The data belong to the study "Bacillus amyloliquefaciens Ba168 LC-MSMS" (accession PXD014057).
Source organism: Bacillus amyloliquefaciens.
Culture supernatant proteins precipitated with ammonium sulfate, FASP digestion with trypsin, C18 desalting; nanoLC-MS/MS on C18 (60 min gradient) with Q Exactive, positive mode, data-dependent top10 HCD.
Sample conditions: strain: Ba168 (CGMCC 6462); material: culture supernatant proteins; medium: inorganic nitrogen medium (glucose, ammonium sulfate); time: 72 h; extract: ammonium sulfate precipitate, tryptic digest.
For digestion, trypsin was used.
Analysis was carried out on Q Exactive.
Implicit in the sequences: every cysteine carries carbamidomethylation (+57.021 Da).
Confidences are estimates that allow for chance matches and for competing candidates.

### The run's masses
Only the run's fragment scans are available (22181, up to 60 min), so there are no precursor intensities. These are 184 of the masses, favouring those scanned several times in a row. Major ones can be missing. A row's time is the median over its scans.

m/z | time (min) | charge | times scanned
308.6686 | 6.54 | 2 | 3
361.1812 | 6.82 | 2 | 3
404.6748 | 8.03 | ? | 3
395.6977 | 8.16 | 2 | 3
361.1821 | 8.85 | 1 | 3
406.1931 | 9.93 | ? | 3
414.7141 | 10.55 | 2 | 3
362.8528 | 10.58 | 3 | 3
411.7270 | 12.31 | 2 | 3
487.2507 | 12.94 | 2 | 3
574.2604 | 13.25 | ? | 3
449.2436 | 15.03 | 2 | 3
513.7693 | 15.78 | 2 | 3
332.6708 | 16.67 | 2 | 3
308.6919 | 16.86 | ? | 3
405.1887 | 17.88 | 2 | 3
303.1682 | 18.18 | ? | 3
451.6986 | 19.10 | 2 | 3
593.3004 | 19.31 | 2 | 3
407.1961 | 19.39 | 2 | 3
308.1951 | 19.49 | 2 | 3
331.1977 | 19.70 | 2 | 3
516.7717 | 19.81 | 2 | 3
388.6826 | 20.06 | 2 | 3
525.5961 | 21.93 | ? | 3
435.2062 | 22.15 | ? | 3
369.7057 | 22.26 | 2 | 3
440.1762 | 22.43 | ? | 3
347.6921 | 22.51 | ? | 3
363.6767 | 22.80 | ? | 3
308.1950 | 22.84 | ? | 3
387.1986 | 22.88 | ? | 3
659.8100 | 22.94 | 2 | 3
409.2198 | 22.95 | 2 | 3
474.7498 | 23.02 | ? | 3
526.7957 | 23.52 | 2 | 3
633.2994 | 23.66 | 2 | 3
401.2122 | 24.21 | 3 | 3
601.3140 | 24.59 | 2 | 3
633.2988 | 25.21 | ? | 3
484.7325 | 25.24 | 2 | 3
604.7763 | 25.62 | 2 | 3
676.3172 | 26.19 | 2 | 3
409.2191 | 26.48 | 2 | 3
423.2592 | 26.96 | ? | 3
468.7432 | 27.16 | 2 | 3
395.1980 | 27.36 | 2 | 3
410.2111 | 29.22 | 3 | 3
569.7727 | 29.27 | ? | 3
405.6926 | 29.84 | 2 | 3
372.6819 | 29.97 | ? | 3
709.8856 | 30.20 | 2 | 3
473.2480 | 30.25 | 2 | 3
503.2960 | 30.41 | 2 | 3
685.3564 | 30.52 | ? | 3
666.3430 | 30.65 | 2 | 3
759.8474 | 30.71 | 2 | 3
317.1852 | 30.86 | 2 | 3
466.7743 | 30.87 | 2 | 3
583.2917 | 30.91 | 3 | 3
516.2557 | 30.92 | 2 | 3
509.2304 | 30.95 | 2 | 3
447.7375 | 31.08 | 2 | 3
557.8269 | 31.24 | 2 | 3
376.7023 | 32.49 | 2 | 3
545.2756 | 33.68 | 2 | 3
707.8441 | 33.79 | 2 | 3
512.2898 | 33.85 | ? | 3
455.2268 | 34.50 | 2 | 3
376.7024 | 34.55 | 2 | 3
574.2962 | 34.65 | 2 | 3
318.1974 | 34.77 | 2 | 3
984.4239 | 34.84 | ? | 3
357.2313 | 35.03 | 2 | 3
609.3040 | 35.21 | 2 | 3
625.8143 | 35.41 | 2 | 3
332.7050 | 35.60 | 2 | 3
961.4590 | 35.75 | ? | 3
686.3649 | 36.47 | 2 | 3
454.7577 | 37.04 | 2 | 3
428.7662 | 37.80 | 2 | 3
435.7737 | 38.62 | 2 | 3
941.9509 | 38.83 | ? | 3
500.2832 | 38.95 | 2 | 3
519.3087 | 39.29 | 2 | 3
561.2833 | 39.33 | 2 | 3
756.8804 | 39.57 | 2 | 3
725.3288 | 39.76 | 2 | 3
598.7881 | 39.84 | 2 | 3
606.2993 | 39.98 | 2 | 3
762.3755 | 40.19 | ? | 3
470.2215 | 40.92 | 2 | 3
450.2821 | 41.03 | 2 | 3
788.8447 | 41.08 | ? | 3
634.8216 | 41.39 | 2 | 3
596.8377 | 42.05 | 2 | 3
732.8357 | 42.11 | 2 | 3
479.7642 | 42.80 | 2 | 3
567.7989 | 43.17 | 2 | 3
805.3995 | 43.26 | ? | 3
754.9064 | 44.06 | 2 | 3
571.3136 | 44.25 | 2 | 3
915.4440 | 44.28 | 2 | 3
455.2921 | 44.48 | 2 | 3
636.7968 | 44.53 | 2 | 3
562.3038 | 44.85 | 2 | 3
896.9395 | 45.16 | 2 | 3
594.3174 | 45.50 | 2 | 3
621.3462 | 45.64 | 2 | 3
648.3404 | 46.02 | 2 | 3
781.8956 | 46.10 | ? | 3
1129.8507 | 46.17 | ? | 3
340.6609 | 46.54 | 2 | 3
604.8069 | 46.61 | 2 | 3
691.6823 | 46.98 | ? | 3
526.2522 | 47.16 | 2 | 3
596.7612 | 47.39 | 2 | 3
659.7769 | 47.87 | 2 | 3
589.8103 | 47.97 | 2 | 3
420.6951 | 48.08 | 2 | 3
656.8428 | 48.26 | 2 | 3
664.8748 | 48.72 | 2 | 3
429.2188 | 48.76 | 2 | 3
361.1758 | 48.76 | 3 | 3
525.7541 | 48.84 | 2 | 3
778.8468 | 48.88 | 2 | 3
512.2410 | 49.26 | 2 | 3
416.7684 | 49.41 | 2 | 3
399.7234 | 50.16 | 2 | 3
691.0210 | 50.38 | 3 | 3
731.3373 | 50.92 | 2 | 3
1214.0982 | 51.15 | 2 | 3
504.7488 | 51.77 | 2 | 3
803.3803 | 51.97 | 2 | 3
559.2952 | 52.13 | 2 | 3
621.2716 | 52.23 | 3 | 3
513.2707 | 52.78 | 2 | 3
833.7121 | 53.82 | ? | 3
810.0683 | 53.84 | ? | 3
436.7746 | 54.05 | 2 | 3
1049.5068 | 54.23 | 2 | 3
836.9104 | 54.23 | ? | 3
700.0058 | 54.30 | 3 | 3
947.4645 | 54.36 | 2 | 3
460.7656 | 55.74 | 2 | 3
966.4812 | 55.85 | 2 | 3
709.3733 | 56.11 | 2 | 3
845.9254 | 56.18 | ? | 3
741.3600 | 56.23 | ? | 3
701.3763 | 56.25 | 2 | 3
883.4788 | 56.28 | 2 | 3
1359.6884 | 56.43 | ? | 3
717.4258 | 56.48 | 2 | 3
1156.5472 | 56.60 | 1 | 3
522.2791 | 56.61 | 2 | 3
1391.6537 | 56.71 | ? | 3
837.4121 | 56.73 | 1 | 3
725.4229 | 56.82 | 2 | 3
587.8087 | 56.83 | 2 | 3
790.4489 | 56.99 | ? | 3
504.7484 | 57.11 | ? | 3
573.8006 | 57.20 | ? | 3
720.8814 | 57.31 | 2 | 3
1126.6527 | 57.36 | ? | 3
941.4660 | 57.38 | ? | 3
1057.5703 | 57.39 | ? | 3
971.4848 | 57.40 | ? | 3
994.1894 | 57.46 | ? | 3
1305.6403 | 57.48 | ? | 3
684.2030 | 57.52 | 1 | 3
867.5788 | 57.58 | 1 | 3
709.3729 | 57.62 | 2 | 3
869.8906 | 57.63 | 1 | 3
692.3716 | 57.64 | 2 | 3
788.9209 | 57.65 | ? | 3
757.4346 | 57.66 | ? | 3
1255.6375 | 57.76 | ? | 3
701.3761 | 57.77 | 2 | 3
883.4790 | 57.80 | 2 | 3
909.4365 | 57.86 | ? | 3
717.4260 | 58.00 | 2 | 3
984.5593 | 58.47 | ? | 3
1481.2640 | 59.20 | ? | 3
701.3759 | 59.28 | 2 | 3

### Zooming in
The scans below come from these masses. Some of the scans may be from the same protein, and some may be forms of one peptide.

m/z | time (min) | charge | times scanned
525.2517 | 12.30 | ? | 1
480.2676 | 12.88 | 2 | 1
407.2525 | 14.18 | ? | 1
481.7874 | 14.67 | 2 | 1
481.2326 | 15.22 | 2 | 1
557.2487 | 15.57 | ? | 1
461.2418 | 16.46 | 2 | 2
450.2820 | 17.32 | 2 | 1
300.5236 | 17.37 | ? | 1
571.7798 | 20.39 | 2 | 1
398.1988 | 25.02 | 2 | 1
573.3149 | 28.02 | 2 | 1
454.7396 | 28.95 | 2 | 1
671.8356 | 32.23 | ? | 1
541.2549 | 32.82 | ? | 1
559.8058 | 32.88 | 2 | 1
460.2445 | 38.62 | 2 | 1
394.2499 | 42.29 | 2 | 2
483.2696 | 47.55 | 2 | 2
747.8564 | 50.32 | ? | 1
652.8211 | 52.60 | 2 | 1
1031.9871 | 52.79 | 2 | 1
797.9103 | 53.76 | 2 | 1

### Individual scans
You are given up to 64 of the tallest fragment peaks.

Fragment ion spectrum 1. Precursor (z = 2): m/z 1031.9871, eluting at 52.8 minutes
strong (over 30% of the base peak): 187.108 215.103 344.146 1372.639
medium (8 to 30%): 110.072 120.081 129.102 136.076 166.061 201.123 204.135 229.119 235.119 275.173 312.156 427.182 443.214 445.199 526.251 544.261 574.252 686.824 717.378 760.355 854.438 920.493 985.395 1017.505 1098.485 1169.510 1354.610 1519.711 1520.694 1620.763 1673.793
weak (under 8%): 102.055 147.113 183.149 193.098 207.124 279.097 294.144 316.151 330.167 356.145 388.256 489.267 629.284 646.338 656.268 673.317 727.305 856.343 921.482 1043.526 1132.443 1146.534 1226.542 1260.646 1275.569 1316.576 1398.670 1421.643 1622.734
Rank 1: DVEVTFPEEYHAEELAGK
Certainty: 99%
Protein: Trigger factor (tig, A0A9Q3LFB9)
Fragment ions:
102.06,imm. E
110.07,imm. H
120.08,imm. F
129.10,y1-H2O
136.08,imm. Y
147.11,y1
187.11,a2
201.12,internal VT
204.14,y2
215.10,b2
229.12,internal VE
275.17,y3
312.16,internal EVT-H2O
316.15,a3
330.17,internal EVT
344.15,b3
356.15,internal PEE
388.26,y4
443.21,b4
526.25,b5-H2O
544.26,b5
629.28,y11-H2O^2
646.34,y6
656.27,internal PEEYH
673.32,b6-H2O
686.82,y12^2
717.38,y7
727.31,internal PEEYHA
760.36,y13^2
854.44,y8
1017.51,y9
1146.53,y10
1372.64,y12
1519.71,y13
1620.76,y14

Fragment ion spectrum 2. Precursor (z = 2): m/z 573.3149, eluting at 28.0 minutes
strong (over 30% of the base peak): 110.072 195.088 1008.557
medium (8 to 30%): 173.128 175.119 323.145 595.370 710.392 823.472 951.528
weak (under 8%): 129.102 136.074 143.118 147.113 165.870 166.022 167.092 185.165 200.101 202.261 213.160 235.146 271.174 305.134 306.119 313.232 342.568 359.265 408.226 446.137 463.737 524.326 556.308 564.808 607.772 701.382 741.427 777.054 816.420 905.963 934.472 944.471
Rank 1: HGQLDAVIHR
Certainty: 99%
Protein: Acetyl-coenzyme A carboxylase carboxyl transferase subunit beta (accD, A0AAP7N5Z2)
Fragment ions:
110.07,imm. H
167.09,a2
175.12,y1
185.17,internal VI-CO
195.09,b2
213.16,internal VI
305.13,b3-H2O
306.12,b3-NH3
323.15,b3
524.33,y4
564.81,prec-NH3^2
595.37,y5
710.39,y6
823.47,y7
951.53,y8
1008.56,y9

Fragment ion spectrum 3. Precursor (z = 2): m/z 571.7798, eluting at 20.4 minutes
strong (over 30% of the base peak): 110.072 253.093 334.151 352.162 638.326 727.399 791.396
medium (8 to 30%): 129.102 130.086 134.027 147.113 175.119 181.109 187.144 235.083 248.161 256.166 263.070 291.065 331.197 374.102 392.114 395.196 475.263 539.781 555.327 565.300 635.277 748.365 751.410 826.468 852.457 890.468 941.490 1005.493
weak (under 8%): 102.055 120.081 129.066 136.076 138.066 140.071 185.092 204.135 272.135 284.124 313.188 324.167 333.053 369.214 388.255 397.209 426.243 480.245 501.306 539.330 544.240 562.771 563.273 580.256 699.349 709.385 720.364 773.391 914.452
Rank 1: HDVPEGIM(ox)TK
Certainty: 99%
Protein: Acetyl-coenzyme A carboxylase carboxyl transferase subunit beta (accD, A0AAP7N5Z2)
Fragment ions:
102.06,imm. E
110.07,imm. H
129.10,y1-H2O
130.09,y1-NH3
147.11,y1
235.08,b2-H2O
248.16,y2
253.09,b2
284.12,internal PEG
324.17,a3
331.20,y3-CH4SO
334.15,b3-H2O
352.16,b3
395.20,y3
397.21,internal PEGI
501.31,y5-CH4SO
539.78,prec-CH4SO^2
544.24,internal PEGIM(ox)
562.77,prec-H2O^2
563.27,prec-H2O^2 13C
565.30,y5
635.28,b6
720.36,a7
727.40,y7-CH4SO
748.37,b7
773.39,y7-H2O
791.40,y7
826.47,y8-CH4SO
890.47,y8
941.49,y9-CH4SO
1005.49,y9

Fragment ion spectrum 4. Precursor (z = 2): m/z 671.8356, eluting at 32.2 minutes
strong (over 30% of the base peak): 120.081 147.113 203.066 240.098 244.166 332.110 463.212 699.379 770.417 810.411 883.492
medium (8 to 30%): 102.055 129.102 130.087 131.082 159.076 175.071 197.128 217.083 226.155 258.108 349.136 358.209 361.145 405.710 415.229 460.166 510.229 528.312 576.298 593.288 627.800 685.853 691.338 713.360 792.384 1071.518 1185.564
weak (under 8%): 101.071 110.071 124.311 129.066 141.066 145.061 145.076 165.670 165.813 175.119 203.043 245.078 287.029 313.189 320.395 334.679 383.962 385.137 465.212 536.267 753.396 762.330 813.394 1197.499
Rank 1: SDEQIAGNLGNPK
Certainty: 99%
Protein: DUF1700 domain-containing protein (PV946_06890, A0AAP4DHR1)
Fragment ions:
101.07,imm. Q
102.06,imm. E
129.07,internal AG
129.10,y1-H2O
130.09,y1-NH3
147.11,y1
175.07,a2
203.07,b2
217.08,internal DE-CO
226.16,y2-H2O
240.10,internal EQ-H2O
244.17,y2
245.08,internal DE
258.11,internal EQ
313.19,internal QIA
332.11,b3
358.21,y3
415.23,y4
460.17,b4
528.31,y5
699.38,y7
753.40,y8-NH3
770.42,y8
883.49,y9
Further peaks fit a co-eluting peptide: ASGGGGFPHLSNDK, charge 2, m/z 672.32; its peaks: b2 159.08, y4 463.21, y5 576.30, y6 713.36, y7 810.41, y10 1071.52, y12 1185.56

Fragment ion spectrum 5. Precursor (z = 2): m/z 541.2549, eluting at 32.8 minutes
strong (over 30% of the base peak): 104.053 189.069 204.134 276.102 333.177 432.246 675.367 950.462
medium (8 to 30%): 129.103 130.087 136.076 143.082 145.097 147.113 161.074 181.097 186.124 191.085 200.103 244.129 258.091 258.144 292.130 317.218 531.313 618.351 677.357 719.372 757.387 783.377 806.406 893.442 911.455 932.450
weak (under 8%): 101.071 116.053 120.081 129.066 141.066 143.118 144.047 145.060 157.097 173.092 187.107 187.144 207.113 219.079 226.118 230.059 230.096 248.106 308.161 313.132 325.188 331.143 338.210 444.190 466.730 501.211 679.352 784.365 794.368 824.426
Rank 1: MGSMGSVVGEK
Certainty: 99%
Protein: Acetyl-coenzyme A carboxylase carboxyl transferase subunit beta (accD, A0AAP7N5Z2)
Fragment ions:
104.05,imm. M
129.10,y1-H2O
130.09,y1-NH3
145.06,internal GS
147.11,y1
157.10,internal VG
161.07,a2
187.11,internal SV
189.07,b2
191.09,internal SM-CO
219.08,internal SM
226.12,internal GSV-H2O
244.13,internal GSV
248.11,a3
258.09,b3-H2O
258.14,y2-H2O
276.10,b3
333.18,y3
432.25,y4
466.73,y10-H2O^2
531.31,y5
618.35,y6
675.37,y7
806.41,y8
893.44,y9
932.45,y10-H2O
950.46,y10

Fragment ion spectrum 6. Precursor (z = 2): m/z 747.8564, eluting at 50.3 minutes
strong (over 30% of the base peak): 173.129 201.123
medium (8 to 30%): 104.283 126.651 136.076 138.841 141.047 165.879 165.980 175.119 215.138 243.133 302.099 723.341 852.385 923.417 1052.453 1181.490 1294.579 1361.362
Rank 1: TVIEEAEEQGFSR
Certainty: 99%
Protein: Chemotaxis protein CheA (cheA, A0AAP3YFX4)
Fragment ions:
173.13,a2
175.12,y1
201.12,b2
215.14,internal IE-CO
243.13,internal IE
723.34,y6
852.39,y7
923.42,y8
1052.45,y9
1181.49,y10
1294.58,y11

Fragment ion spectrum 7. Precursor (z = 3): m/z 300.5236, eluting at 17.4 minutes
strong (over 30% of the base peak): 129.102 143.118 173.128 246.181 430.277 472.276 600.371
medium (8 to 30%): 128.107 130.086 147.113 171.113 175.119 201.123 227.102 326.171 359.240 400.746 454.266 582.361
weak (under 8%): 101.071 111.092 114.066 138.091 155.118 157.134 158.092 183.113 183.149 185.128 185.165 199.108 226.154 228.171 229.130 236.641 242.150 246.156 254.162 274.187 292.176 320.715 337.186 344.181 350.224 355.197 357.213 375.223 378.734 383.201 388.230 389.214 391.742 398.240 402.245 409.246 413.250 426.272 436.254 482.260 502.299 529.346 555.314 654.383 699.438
Rank 1: VTVKPEVK
Certainty: 99%
Protein: Trigger factor (tig, A0A9Q3LFB9)
Fragment ions:
129.10,y1-H2O
130.09,y1-NH3
147.11,y1
173.13,a2
183.11,b2-H2O
199.11,internal PE-CO
201.12,b2
226.15,internal KP
227.10,internal PE
228.17,y2-H2O
236.64,y4^2
246.18,y2
292.18,y5-NH3^2
326.17,internal PEV
337.19,internal KPE-H2O
350.22,y6^2
355.20,internal KPE
357.21,y3-H2O
375.22,y3
391.74,y7-H2O^2
400.75,y7^2
426.27,internal TVKP
454.27,y4-H2O
472.28,y4
582.36,y5-H2O
600.37,y5
654.38,b6
699.44,y6

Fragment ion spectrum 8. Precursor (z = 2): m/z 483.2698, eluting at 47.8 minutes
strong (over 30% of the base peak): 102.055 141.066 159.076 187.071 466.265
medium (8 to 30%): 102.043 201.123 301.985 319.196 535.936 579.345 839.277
Rank 1: GESLIFTAK
Certainty: 99%
Protein: Trigger factor (tig, A0A9Q3LFB9)
Fragment ions:
102.06,imm. E
159.08,a2
187.07,b2
201.12,y2-NH3
319.20,y3
466.27,y4
579.35,y5

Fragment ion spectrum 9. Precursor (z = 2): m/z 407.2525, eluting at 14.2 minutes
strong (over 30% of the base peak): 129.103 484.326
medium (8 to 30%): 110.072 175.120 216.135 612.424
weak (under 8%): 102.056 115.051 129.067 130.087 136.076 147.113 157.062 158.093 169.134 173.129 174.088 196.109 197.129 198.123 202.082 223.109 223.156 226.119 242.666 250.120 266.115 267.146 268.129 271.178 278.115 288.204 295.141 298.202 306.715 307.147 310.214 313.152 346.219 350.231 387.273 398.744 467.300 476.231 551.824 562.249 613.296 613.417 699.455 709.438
Rank 1: NSKPVLR
Certainty: 99%
Protein: a variant or close relative of Phosphoribosylformylglycinamidine synthase subunit PurL (purL, A0AAP7N4W6)
Fragment ions:
158.09,y1-NH3
169.13,internal PV-CO
174.09,a2
175.12,y1
197.13,internal PV
198.12,internal SK-H2O
202.08,b2
216.14,internal SK
242.67,y4^2
271.18,y2-NH3
288.20,y2
298.20,y5-NH3^2
306.72,y5^2
310.21,internal PVL
313.15,b3-NH3
350.23,y6^2
387.27,y3
398.74,prec-NH3^2
467.30,y4-NH3
484.33,y4
612.42,y5
699.46,y6

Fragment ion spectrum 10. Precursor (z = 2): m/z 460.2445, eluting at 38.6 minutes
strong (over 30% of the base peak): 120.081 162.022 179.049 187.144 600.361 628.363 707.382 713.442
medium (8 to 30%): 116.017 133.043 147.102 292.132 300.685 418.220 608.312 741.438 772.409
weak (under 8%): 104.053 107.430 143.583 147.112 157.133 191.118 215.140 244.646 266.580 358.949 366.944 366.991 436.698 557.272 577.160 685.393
Rank 1: FNRPIIC
Certainty: 90%
Protein: Acetyl-coenzyme A carboxylase carboxyl transferase subunit alpha (accA, A0AAP7TAG0)
Fragment ions:
120.08,imm. F
133.04,imm. C(cam)
179.05,y1
292.13,y2
418.22,b3
600.36,a5
628.36,b5
713.44,a6
741.44,b6
772.41,y6

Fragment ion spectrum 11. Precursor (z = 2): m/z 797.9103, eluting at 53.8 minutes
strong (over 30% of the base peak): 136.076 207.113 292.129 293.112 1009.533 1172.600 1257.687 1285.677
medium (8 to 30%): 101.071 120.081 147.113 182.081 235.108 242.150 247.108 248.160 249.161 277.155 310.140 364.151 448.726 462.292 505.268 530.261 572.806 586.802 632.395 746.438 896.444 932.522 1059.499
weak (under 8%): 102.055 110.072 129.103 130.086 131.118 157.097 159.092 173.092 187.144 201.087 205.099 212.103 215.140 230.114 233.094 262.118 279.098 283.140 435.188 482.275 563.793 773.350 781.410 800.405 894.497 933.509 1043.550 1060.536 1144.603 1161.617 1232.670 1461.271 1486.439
Rank 1: LPDRPTTLDYIQY
Certainty: 99%
Protein: Acetyl-coenzyme A carboxylase carboxyl transferase subunit alpha (accA, A0AAP7TAG0)
Fragment ions:
101.07,imm. Q
136.08,imm. Y
182.08,y1
187.14,internal TL-CO
215.14,internal TL
242.15,internal IQ
249.16,internal YI-CO
277.16,internal YI
279.10,internal DY
292.13,y2-H2O
293.11,y2-NH3
310.14,y2
482.28,b4
505.27,b9^2
586.80,b10^2
781.41,b7
894.50,b8
1009.53,b9
1144.60,a10
1172.60,b10
1257.69,a11
1285.68,b11

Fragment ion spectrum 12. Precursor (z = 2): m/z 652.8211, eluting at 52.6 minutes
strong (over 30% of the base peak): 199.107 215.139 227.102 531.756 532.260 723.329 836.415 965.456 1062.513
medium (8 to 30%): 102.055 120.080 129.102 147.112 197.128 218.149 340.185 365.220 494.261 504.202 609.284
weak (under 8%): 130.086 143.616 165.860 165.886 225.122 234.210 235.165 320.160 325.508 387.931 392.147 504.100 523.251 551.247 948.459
Rank 1: ELPELNDEFAK
Certainty: 99%
Protein: Trigger factor (tig, A0A9Q3LFB9)
Fragment ions:
102.06,a1
120.08,imm. F
129.10,y1-H2O
130.09,y1-NH3
147.11,y1
199.11,internal PE-CO
215.14,a2
218.15,y2
225.12,b2-H2O
227.10,internal PE
340.19,b3
365.22,y3
392.15,internal DEF
494.26,y4
523.25,y9-NH3^2
531.76,y9^2
532.26,y9^2 13C
609.28,y5
723.33,y6
836.42,y7
965.46,y8
1062.51,y9

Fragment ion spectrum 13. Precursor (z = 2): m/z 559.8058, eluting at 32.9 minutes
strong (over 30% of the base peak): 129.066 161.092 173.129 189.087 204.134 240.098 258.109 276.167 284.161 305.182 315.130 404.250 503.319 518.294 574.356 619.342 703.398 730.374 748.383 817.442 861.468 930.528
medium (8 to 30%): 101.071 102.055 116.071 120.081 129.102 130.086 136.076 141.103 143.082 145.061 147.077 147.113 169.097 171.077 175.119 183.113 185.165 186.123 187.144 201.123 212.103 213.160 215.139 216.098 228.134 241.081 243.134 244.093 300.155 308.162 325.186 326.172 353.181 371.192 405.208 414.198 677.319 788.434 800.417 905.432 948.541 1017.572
Rank 1: TSLNEAVVTGK
Certainty: 99%
Protein: Acetyl-coenzyme A carboxylase carboxyl transferase subunit beta (accD, A0AAP7N5Z2)
Fragment ions:
102.06,imm. E
129.10,y1-H2O
130.09,y1-NH3
147.11,y1
161.09,a2
171.08,b2-H2O
186.12,y2-H2O
189.09,b2
204.13,y2
284.16,b3-H2O
300.16,internal EAV
305.18,y3
315.13,internal NEA
404.25,y4
414.20,internal NEAV
503.32,y5
574.36,y6
703.40,y7
800.42,y8-NH3
817.44,y8
930.53,y9
Further peaks fit a co-eluting peptide: EQLETLETR, charge 2, m/z 559.79; its peaks: y1 175.12, b2 258.11, y2 276.17, b3 371.19, y3 405.21, y4 518.29, y5 619.34, y6 748.38, y7 861.47

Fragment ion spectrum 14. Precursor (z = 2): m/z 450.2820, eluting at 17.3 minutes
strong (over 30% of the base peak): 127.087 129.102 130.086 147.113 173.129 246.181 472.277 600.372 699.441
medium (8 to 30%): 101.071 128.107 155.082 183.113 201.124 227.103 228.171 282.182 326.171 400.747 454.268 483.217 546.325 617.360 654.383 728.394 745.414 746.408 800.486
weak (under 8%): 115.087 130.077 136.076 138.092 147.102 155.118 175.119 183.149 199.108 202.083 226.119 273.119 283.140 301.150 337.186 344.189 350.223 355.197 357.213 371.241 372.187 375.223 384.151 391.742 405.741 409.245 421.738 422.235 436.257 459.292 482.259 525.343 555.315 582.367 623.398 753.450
The same neutral mass as scan 7, in a different charge state and at about the same time. Recurring here: scan 7's y1, y2, y3, y4, y5, y6, y6^2 and y7^2.
Rank 1: VTVKPEVK
Certainty: 99%
Protein: Trigger factor (tig, A0A9Q3LFB9)
Fragment ions:
129.10,y1-H2O
130.09,y1-NH3
147.11,y1
173.13,a2
183.11,b2-H2O
199.11,internal PE-CO
201.12,b2
227.10,internal PE
228.17,y2-H2O
246.18,y2
282.18,b3-H2O
326.17,internal PEV
337.19,internal KPE-H2O
350.22,y6^2
355.20,internal KPE
357.21,y3-H2O
375.22,y3
391.74,y7-H2O^2
400.75,y7^2
454.27,y4-H2O
472.28,y4
525.34,b5
582.37,y5-H2O
600.37,y5
654.38,b6
699.44,y6
753.45,b7
800.49,y7
Further peaks fit a co-eluting peptide: GPQASNVVK, charge 2, m/z 450.25; its peaks: b2 155.08, b3 283.14, y4 459.29, y5 546.33, y6 617.36

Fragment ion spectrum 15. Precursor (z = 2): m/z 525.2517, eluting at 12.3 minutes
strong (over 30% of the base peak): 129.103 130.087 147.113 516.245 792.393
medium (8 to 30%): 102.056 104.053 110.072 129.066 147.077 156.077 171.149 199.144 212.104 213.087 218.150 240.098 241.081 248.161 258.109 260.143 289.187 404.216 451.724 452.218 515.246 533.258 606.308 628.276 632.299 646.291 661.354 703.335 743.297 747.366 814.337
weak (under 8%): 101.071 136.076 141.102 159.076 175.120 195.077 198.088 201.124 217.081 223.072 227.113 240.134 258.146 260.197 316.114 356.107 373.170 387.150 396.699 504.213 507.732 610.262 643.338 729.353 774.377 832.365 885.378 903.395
Rank 1: EQMKEDAAK
Certainty: 99%
Protein: Trigger factor (tig, A0A9Q3LFB9)
Fragment ions:
101.07,imm. Q
102.06,a1
104.05,imm. M
129.10,y1-H2O
130.09,y1-NH3
147.11,y1
201.12,y2-NH3
218.15,y2
240.10,b2-H2O
240.13,internal KE-H2O
241.08,b2-NH3
258.11,b2
258.15,internal KE
260.14,internal MK
289.19,y3
316.11,internal EDA
373.17,internal KED
387.15,internal EDAA
396.70,y7^2
404.22,y4
451.72,y8-H2O^2
452.22,y8-NH3^2
504.21,internal MKED
515.25,y5-H2O
516.25,prec-H2O^2
533.26,y5
628.28,b5-H2O
643.34,y6-H2O
646.29,b5
661.35,y6
743.30,b6-H2O
774.38,y7-H2O
792.39,y7
814.34,b7-H2O
885.38,b8-H2O
903.40,b8

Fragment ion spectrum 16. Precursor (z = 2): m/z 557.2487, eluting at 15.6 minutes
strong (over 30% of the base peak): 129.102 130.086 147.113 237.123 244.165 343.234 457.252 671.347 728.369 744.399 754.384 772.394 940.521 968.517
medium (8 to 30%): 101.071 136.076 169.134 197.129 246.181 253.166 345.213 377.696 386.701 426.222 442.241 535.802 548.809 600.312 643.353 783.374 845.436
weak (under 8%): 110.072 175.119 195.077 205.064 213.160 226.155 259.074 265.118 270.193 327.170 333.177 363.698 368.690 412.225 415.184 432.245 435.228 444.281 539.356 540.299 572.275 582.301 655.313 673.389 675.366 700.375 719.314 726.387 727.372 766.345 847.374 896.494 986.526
Against scan 5, this peptide measures about 31.99 Da heavier. Shared peaks include scan 5's y1, y3, y4 and y7.
Rank 1: M(ox)GSM(ox)GSVVGEK
Certainty: 90%
Protein: Acetyl-coenzyme A carboxylase carboxyl transferase subunit beta (accD, A0AAP7N5Z2)
Fragment ions:
129.10,y1-H2O
130.09,y1-NH3
147.11,y1
205.06,b2
333.18,y3
432.25,y4
675.37,y7
Further peaks fit a co-eluting peptide: LRGDGTATPVK, charge 2, m/z 557.81; its peaks: y2 246.18, b2 270.19, y3 343.23, b4 442.24, y4 444.28, b6 600.31, b7 671.35, y7 673.39, b8 772.39, y9 845.44, b10 968.52

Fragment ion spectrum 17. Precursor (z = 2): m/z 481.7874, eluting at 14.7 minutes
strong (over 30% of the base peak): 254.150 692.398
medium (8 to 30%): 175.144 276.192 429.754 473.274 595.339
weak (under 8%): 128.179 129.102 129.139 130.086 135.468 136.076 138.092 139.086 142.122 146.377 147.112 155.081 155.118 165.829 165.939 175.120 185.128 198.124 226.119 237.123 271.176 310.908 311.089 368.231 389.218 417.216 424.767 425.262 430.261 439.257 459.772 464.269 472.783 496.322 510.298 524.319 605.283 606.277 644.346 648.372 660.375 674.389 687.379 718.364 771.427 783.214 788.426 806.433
Rank 1: unassigned

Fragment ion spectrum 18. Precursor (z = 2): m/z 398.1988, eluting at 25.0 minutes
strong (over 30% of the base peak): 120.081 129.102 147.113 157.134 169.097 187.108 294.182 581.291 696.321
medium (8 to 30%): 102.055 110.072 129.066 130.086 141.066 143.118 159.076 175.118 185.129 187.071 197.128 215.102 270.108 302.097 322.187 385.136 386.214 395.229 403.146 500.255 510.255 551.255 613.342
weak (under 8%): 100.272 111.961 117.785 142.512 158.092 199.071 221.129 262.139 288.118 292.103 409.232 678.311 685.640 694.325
Rank 1: VDADTFK
Certainty: 99%
Protein: Trigger factor (tig, A0A9Q3LFB9)
Fragment ions:
120.08,imm. F
129.10,y1-H2O
130.09,y1-NH3
147.11,y1
159.08,internal DA-CO
187.07,internal DA
187.11,a2
215.10,b2
270.11,internal ADT-H2O
288.12,internal ADT
294.18,y2
302.10,internal DAD
395.23,y3
403.15,internal DADT
510.26,y4
581.29,y5
678.31,y6-H2O
696.32,y6

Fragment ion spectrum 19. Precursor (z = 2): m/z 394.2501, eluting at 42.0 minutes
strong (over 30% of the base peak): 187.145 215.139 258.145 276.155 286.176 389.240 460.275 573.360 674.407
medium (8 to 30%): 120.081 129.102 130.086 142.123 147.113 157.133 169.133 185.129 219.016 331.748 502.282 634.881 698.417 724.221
Rank 1: ITLAIEK
Certainty: 99%
Protein: Acetyl-coenzyme A carboxylase carboxyl transferase subunit beta (accD, A0AAP7N5Z2)
Fragment ions:
129.10,y1-H2O
130.09,y1-NH3
147.11,y1
157.13,internal LA-CO
185.13,internal LA
187.15,a2
215.14,b2
258.15,y2-H2O
276.16,y2
286.18,internal TLA
389.24,y3
460.28,y4
573.36,y5
674.41,y6

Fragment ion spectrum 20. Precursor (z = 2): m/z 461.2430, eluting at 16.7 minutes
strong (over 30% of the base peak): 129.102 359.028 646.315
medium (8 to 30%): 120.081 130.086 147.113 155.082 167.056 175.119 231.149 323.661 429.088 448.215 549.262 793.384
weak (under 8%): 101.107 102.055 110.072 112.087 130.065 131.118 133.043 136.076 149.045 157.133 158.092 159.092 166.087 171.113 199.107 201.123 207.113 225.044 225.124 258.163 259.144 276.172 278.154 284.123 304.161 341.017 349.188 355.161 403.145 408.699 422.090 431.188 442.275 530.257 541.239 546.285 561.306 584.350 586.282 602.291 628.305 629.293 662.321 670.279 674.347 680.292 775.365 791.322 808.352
Rank 1: KFPTSGER
Certainty: 99%
Protein: Phosphoribosylformylglycinamidine synthase subunit PurL (purL, A0AAP7N4W6)
Fragment ions:
101.11,a1
102.06,imm. E
112.09,imm. R-NH3
120.08,imm. F
158.09,y1-NH3
175.12,y1
258.16,b2-H2O
259.14,b2-NH3
276.17,b2
304.16,y2
323.66,y6^2
431.19,y4-NH3
448.22,y4
549.26,y5
561.31,b5
628.31,y6-H2O
629.29,y6-NH3
646.32,y6
793.38,y7

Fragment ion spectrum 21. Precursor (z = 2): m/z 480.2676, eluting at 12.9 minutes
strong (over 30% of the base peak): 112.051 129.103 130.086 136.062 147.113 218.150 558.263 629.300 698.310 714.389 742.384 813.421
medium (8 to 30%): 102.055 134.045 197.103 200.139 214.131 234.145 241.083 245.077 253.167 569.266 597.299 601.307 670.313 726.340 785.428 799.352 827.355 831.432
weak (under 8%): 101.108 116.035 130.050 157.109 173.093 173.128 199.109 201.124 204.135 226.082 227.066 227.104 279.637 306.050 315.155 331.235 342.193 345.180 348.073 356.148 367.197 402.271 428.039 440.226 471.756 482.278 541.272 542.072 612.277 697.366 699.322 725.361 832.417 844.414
Rank 1: RGQSEAIAK
Certainty: 99%
Protein: Acetyl-coenzyme A carboxylase carboxyl transferase subunit alpha (accA, A0AAP7TAG0)
Fragment ions:
101.11,imm. K
102.06,imm. E
129.10,y1-H2O
130.09,y1-NH3
147.11,y1
197.10,b2-NH3
200.14,y2-H2O
201.12,y2-NH3
214.13,b2
218.15,y2
279.64,b5^2
315.16,b6^2
331.24,y3
342.19,b3
402.27,y4
471.76,prec-NH3^2
558.26,b5
601.31,a6
612.28,b6-NH3
629.30,b6
714.39,a7
725.36,b7-NH3
742.38,b7
785.43,a8
813.42,b8

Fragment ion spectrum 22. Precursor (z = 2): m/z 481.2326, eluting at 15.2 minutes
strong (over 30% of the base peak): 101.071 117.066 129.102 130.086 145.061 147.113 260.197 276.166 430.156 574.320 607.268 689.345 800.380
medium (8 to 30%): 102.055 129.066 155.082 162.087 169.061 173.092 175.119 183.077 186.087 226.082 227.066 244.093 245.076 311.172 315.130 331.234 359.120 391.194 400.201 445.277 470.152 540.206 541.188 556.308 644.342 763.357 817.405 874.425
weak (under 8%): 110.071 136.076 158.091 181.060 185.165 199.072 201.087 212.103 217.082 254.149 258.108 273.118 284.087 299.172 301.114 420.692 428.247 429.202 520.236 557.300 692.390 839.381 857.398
Rank 1: SGQDENALK
Certainty: 99%
Protein: Trigger factor (tig, A0A9Q3LFB9)
Fragment ions:
101.07,imm. Q
102.06,imm. E
117.07,a2
129.10,y1-H2O
130.09,y1-NH3
145.06,b2
147.11,y1
158.09,internal GQ-CO
186.09,internal GQ
217.08,internal DE-CO
227.07,internal DE-H2O
244.09,internal QD
245.08,internal DE
260.20,y2
273.12,b3
299.17,internal NAL
301.11,internal GQD
315.13,internal ENA
331.23,y3
359.12,internal DEN
400.20,y7-H2O^2
428.25,y4-NH3
429.20,y8-NH3^2
430.16,internal GQDE
445.28,y4
556.31,y5-H2O
574.32,y5
689.35,y6
800.38,y7-NH3
817.41,y7
857.40,y8-NH3
874.43,y8

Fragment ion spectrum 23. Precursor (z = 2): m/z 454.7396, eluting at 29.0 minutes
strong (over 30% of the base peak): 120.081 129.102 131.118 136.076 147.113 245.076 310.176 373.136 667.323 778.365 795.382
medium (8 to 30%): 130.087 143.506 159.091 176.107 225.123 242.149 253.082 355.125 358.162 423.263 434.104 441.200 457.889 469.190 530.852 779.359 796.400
Rank 1: LQDEIYK
Certainty: 99%
Protein: Acetyl-coenzyme A carboxylase carboxyl transferase subunit alpha (accA, A0AAP7TAG0)
Fragment ions:
129.10,y1-H2O
130.09,y1-NH3
136.08,imm. Y
147.11,y1
225.12,b2-NH3
242.15,b2
245.08,internal DE
310.18,y2
355.13,internal QDE-H2O
358.16,internal DEI
373.14,internal QDE
423.26,y3
469.19,b4-NH3
667.32,y5
778.37,y6-NH3
795.38,y6

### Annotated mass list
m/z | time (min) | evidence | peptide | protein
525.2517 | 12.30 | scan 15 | EQMKEDAAK | tig
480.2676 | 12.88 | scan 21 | RGQSEAIAK | accA
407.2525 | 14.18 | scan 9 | NSKPVLR | a variant or close relative of purL
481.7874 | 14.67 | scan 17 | unassigned | -
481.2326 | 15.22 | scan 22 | SGQDENALK | tig
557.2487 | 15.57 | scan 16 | M(ox)GSM(ox)GSVVGEK | accD
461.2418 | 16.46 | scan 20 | KFPTSGER | purL
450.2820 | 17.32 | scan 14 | VTVKPEVK | tig
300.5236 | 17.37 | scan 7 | VTVKPEVK | tig
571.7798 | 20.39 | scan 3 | HDVPEGIM(ox)TK | accD
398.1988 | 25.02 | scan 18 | VDADTFK | tig
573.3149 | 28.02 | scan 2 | HGQLDAVIHR | accD
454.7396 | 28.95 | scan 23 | LQDEIYK | accA
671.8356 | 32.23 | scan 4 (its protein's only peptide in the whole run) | SDEQIAGNLGNPK | DUF1700 domain-containing protein (A0AAP4DHR1) (rests on one peptide)
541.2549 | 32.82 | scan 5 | MGSMGSVVGEK | accD
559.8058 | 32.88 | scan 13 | TSLNEAVVTGK | accD
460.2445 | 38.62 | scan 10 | FNRPIIC | accA
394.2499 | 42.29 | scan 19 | ITLAIEK | accD
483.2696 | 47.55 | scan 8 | GESLIFTAK | tig
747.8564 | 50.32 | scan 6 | TVIEEAEEQGFSR | cheA
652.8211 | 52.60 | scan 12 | ELPELNDEFAK | tig
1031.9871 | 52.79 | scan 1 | DVEVTFPEEYHAEELAGK | tig
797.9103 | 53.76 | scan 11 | LPDRPTTLDYIQY | accA

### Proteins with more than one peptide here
- Scans 1, 7, 8, 12, 14, 15, 18 and 22: 7 peptides of Trigger factor (tig, A0A9Q3LFB9). These scans cover residues 19-25, 101-117, 214-231, 246-256 and 338-355 of its 424 residues.
- Scans 2, 3, 5, 13, 16 and 19: 5 peptides of Acetyl-coenzyme A carboxylase carboxyl transferase subunit beta (accD, A0AAP7N5Z2). These scans cover residues 22-31, 104-114, 133-150 and 256-265 of its 290 residues.
- Scans 9 and 20: 2 peptides of Phosphoribosylformylglycinamidine synthase subunit PurL (purL, A0AAP7N4W6) or of its close relatives.
- Scans 10, 11, 21 and 23: 4 peptides of Acetyl-coenzyme A carboxylase carboxyl transferase subunit alpha (accA, A0AAP7TAG0). These scans cover residues 46-52, 65-77, 149-155 and 171-179 of its 325 residues.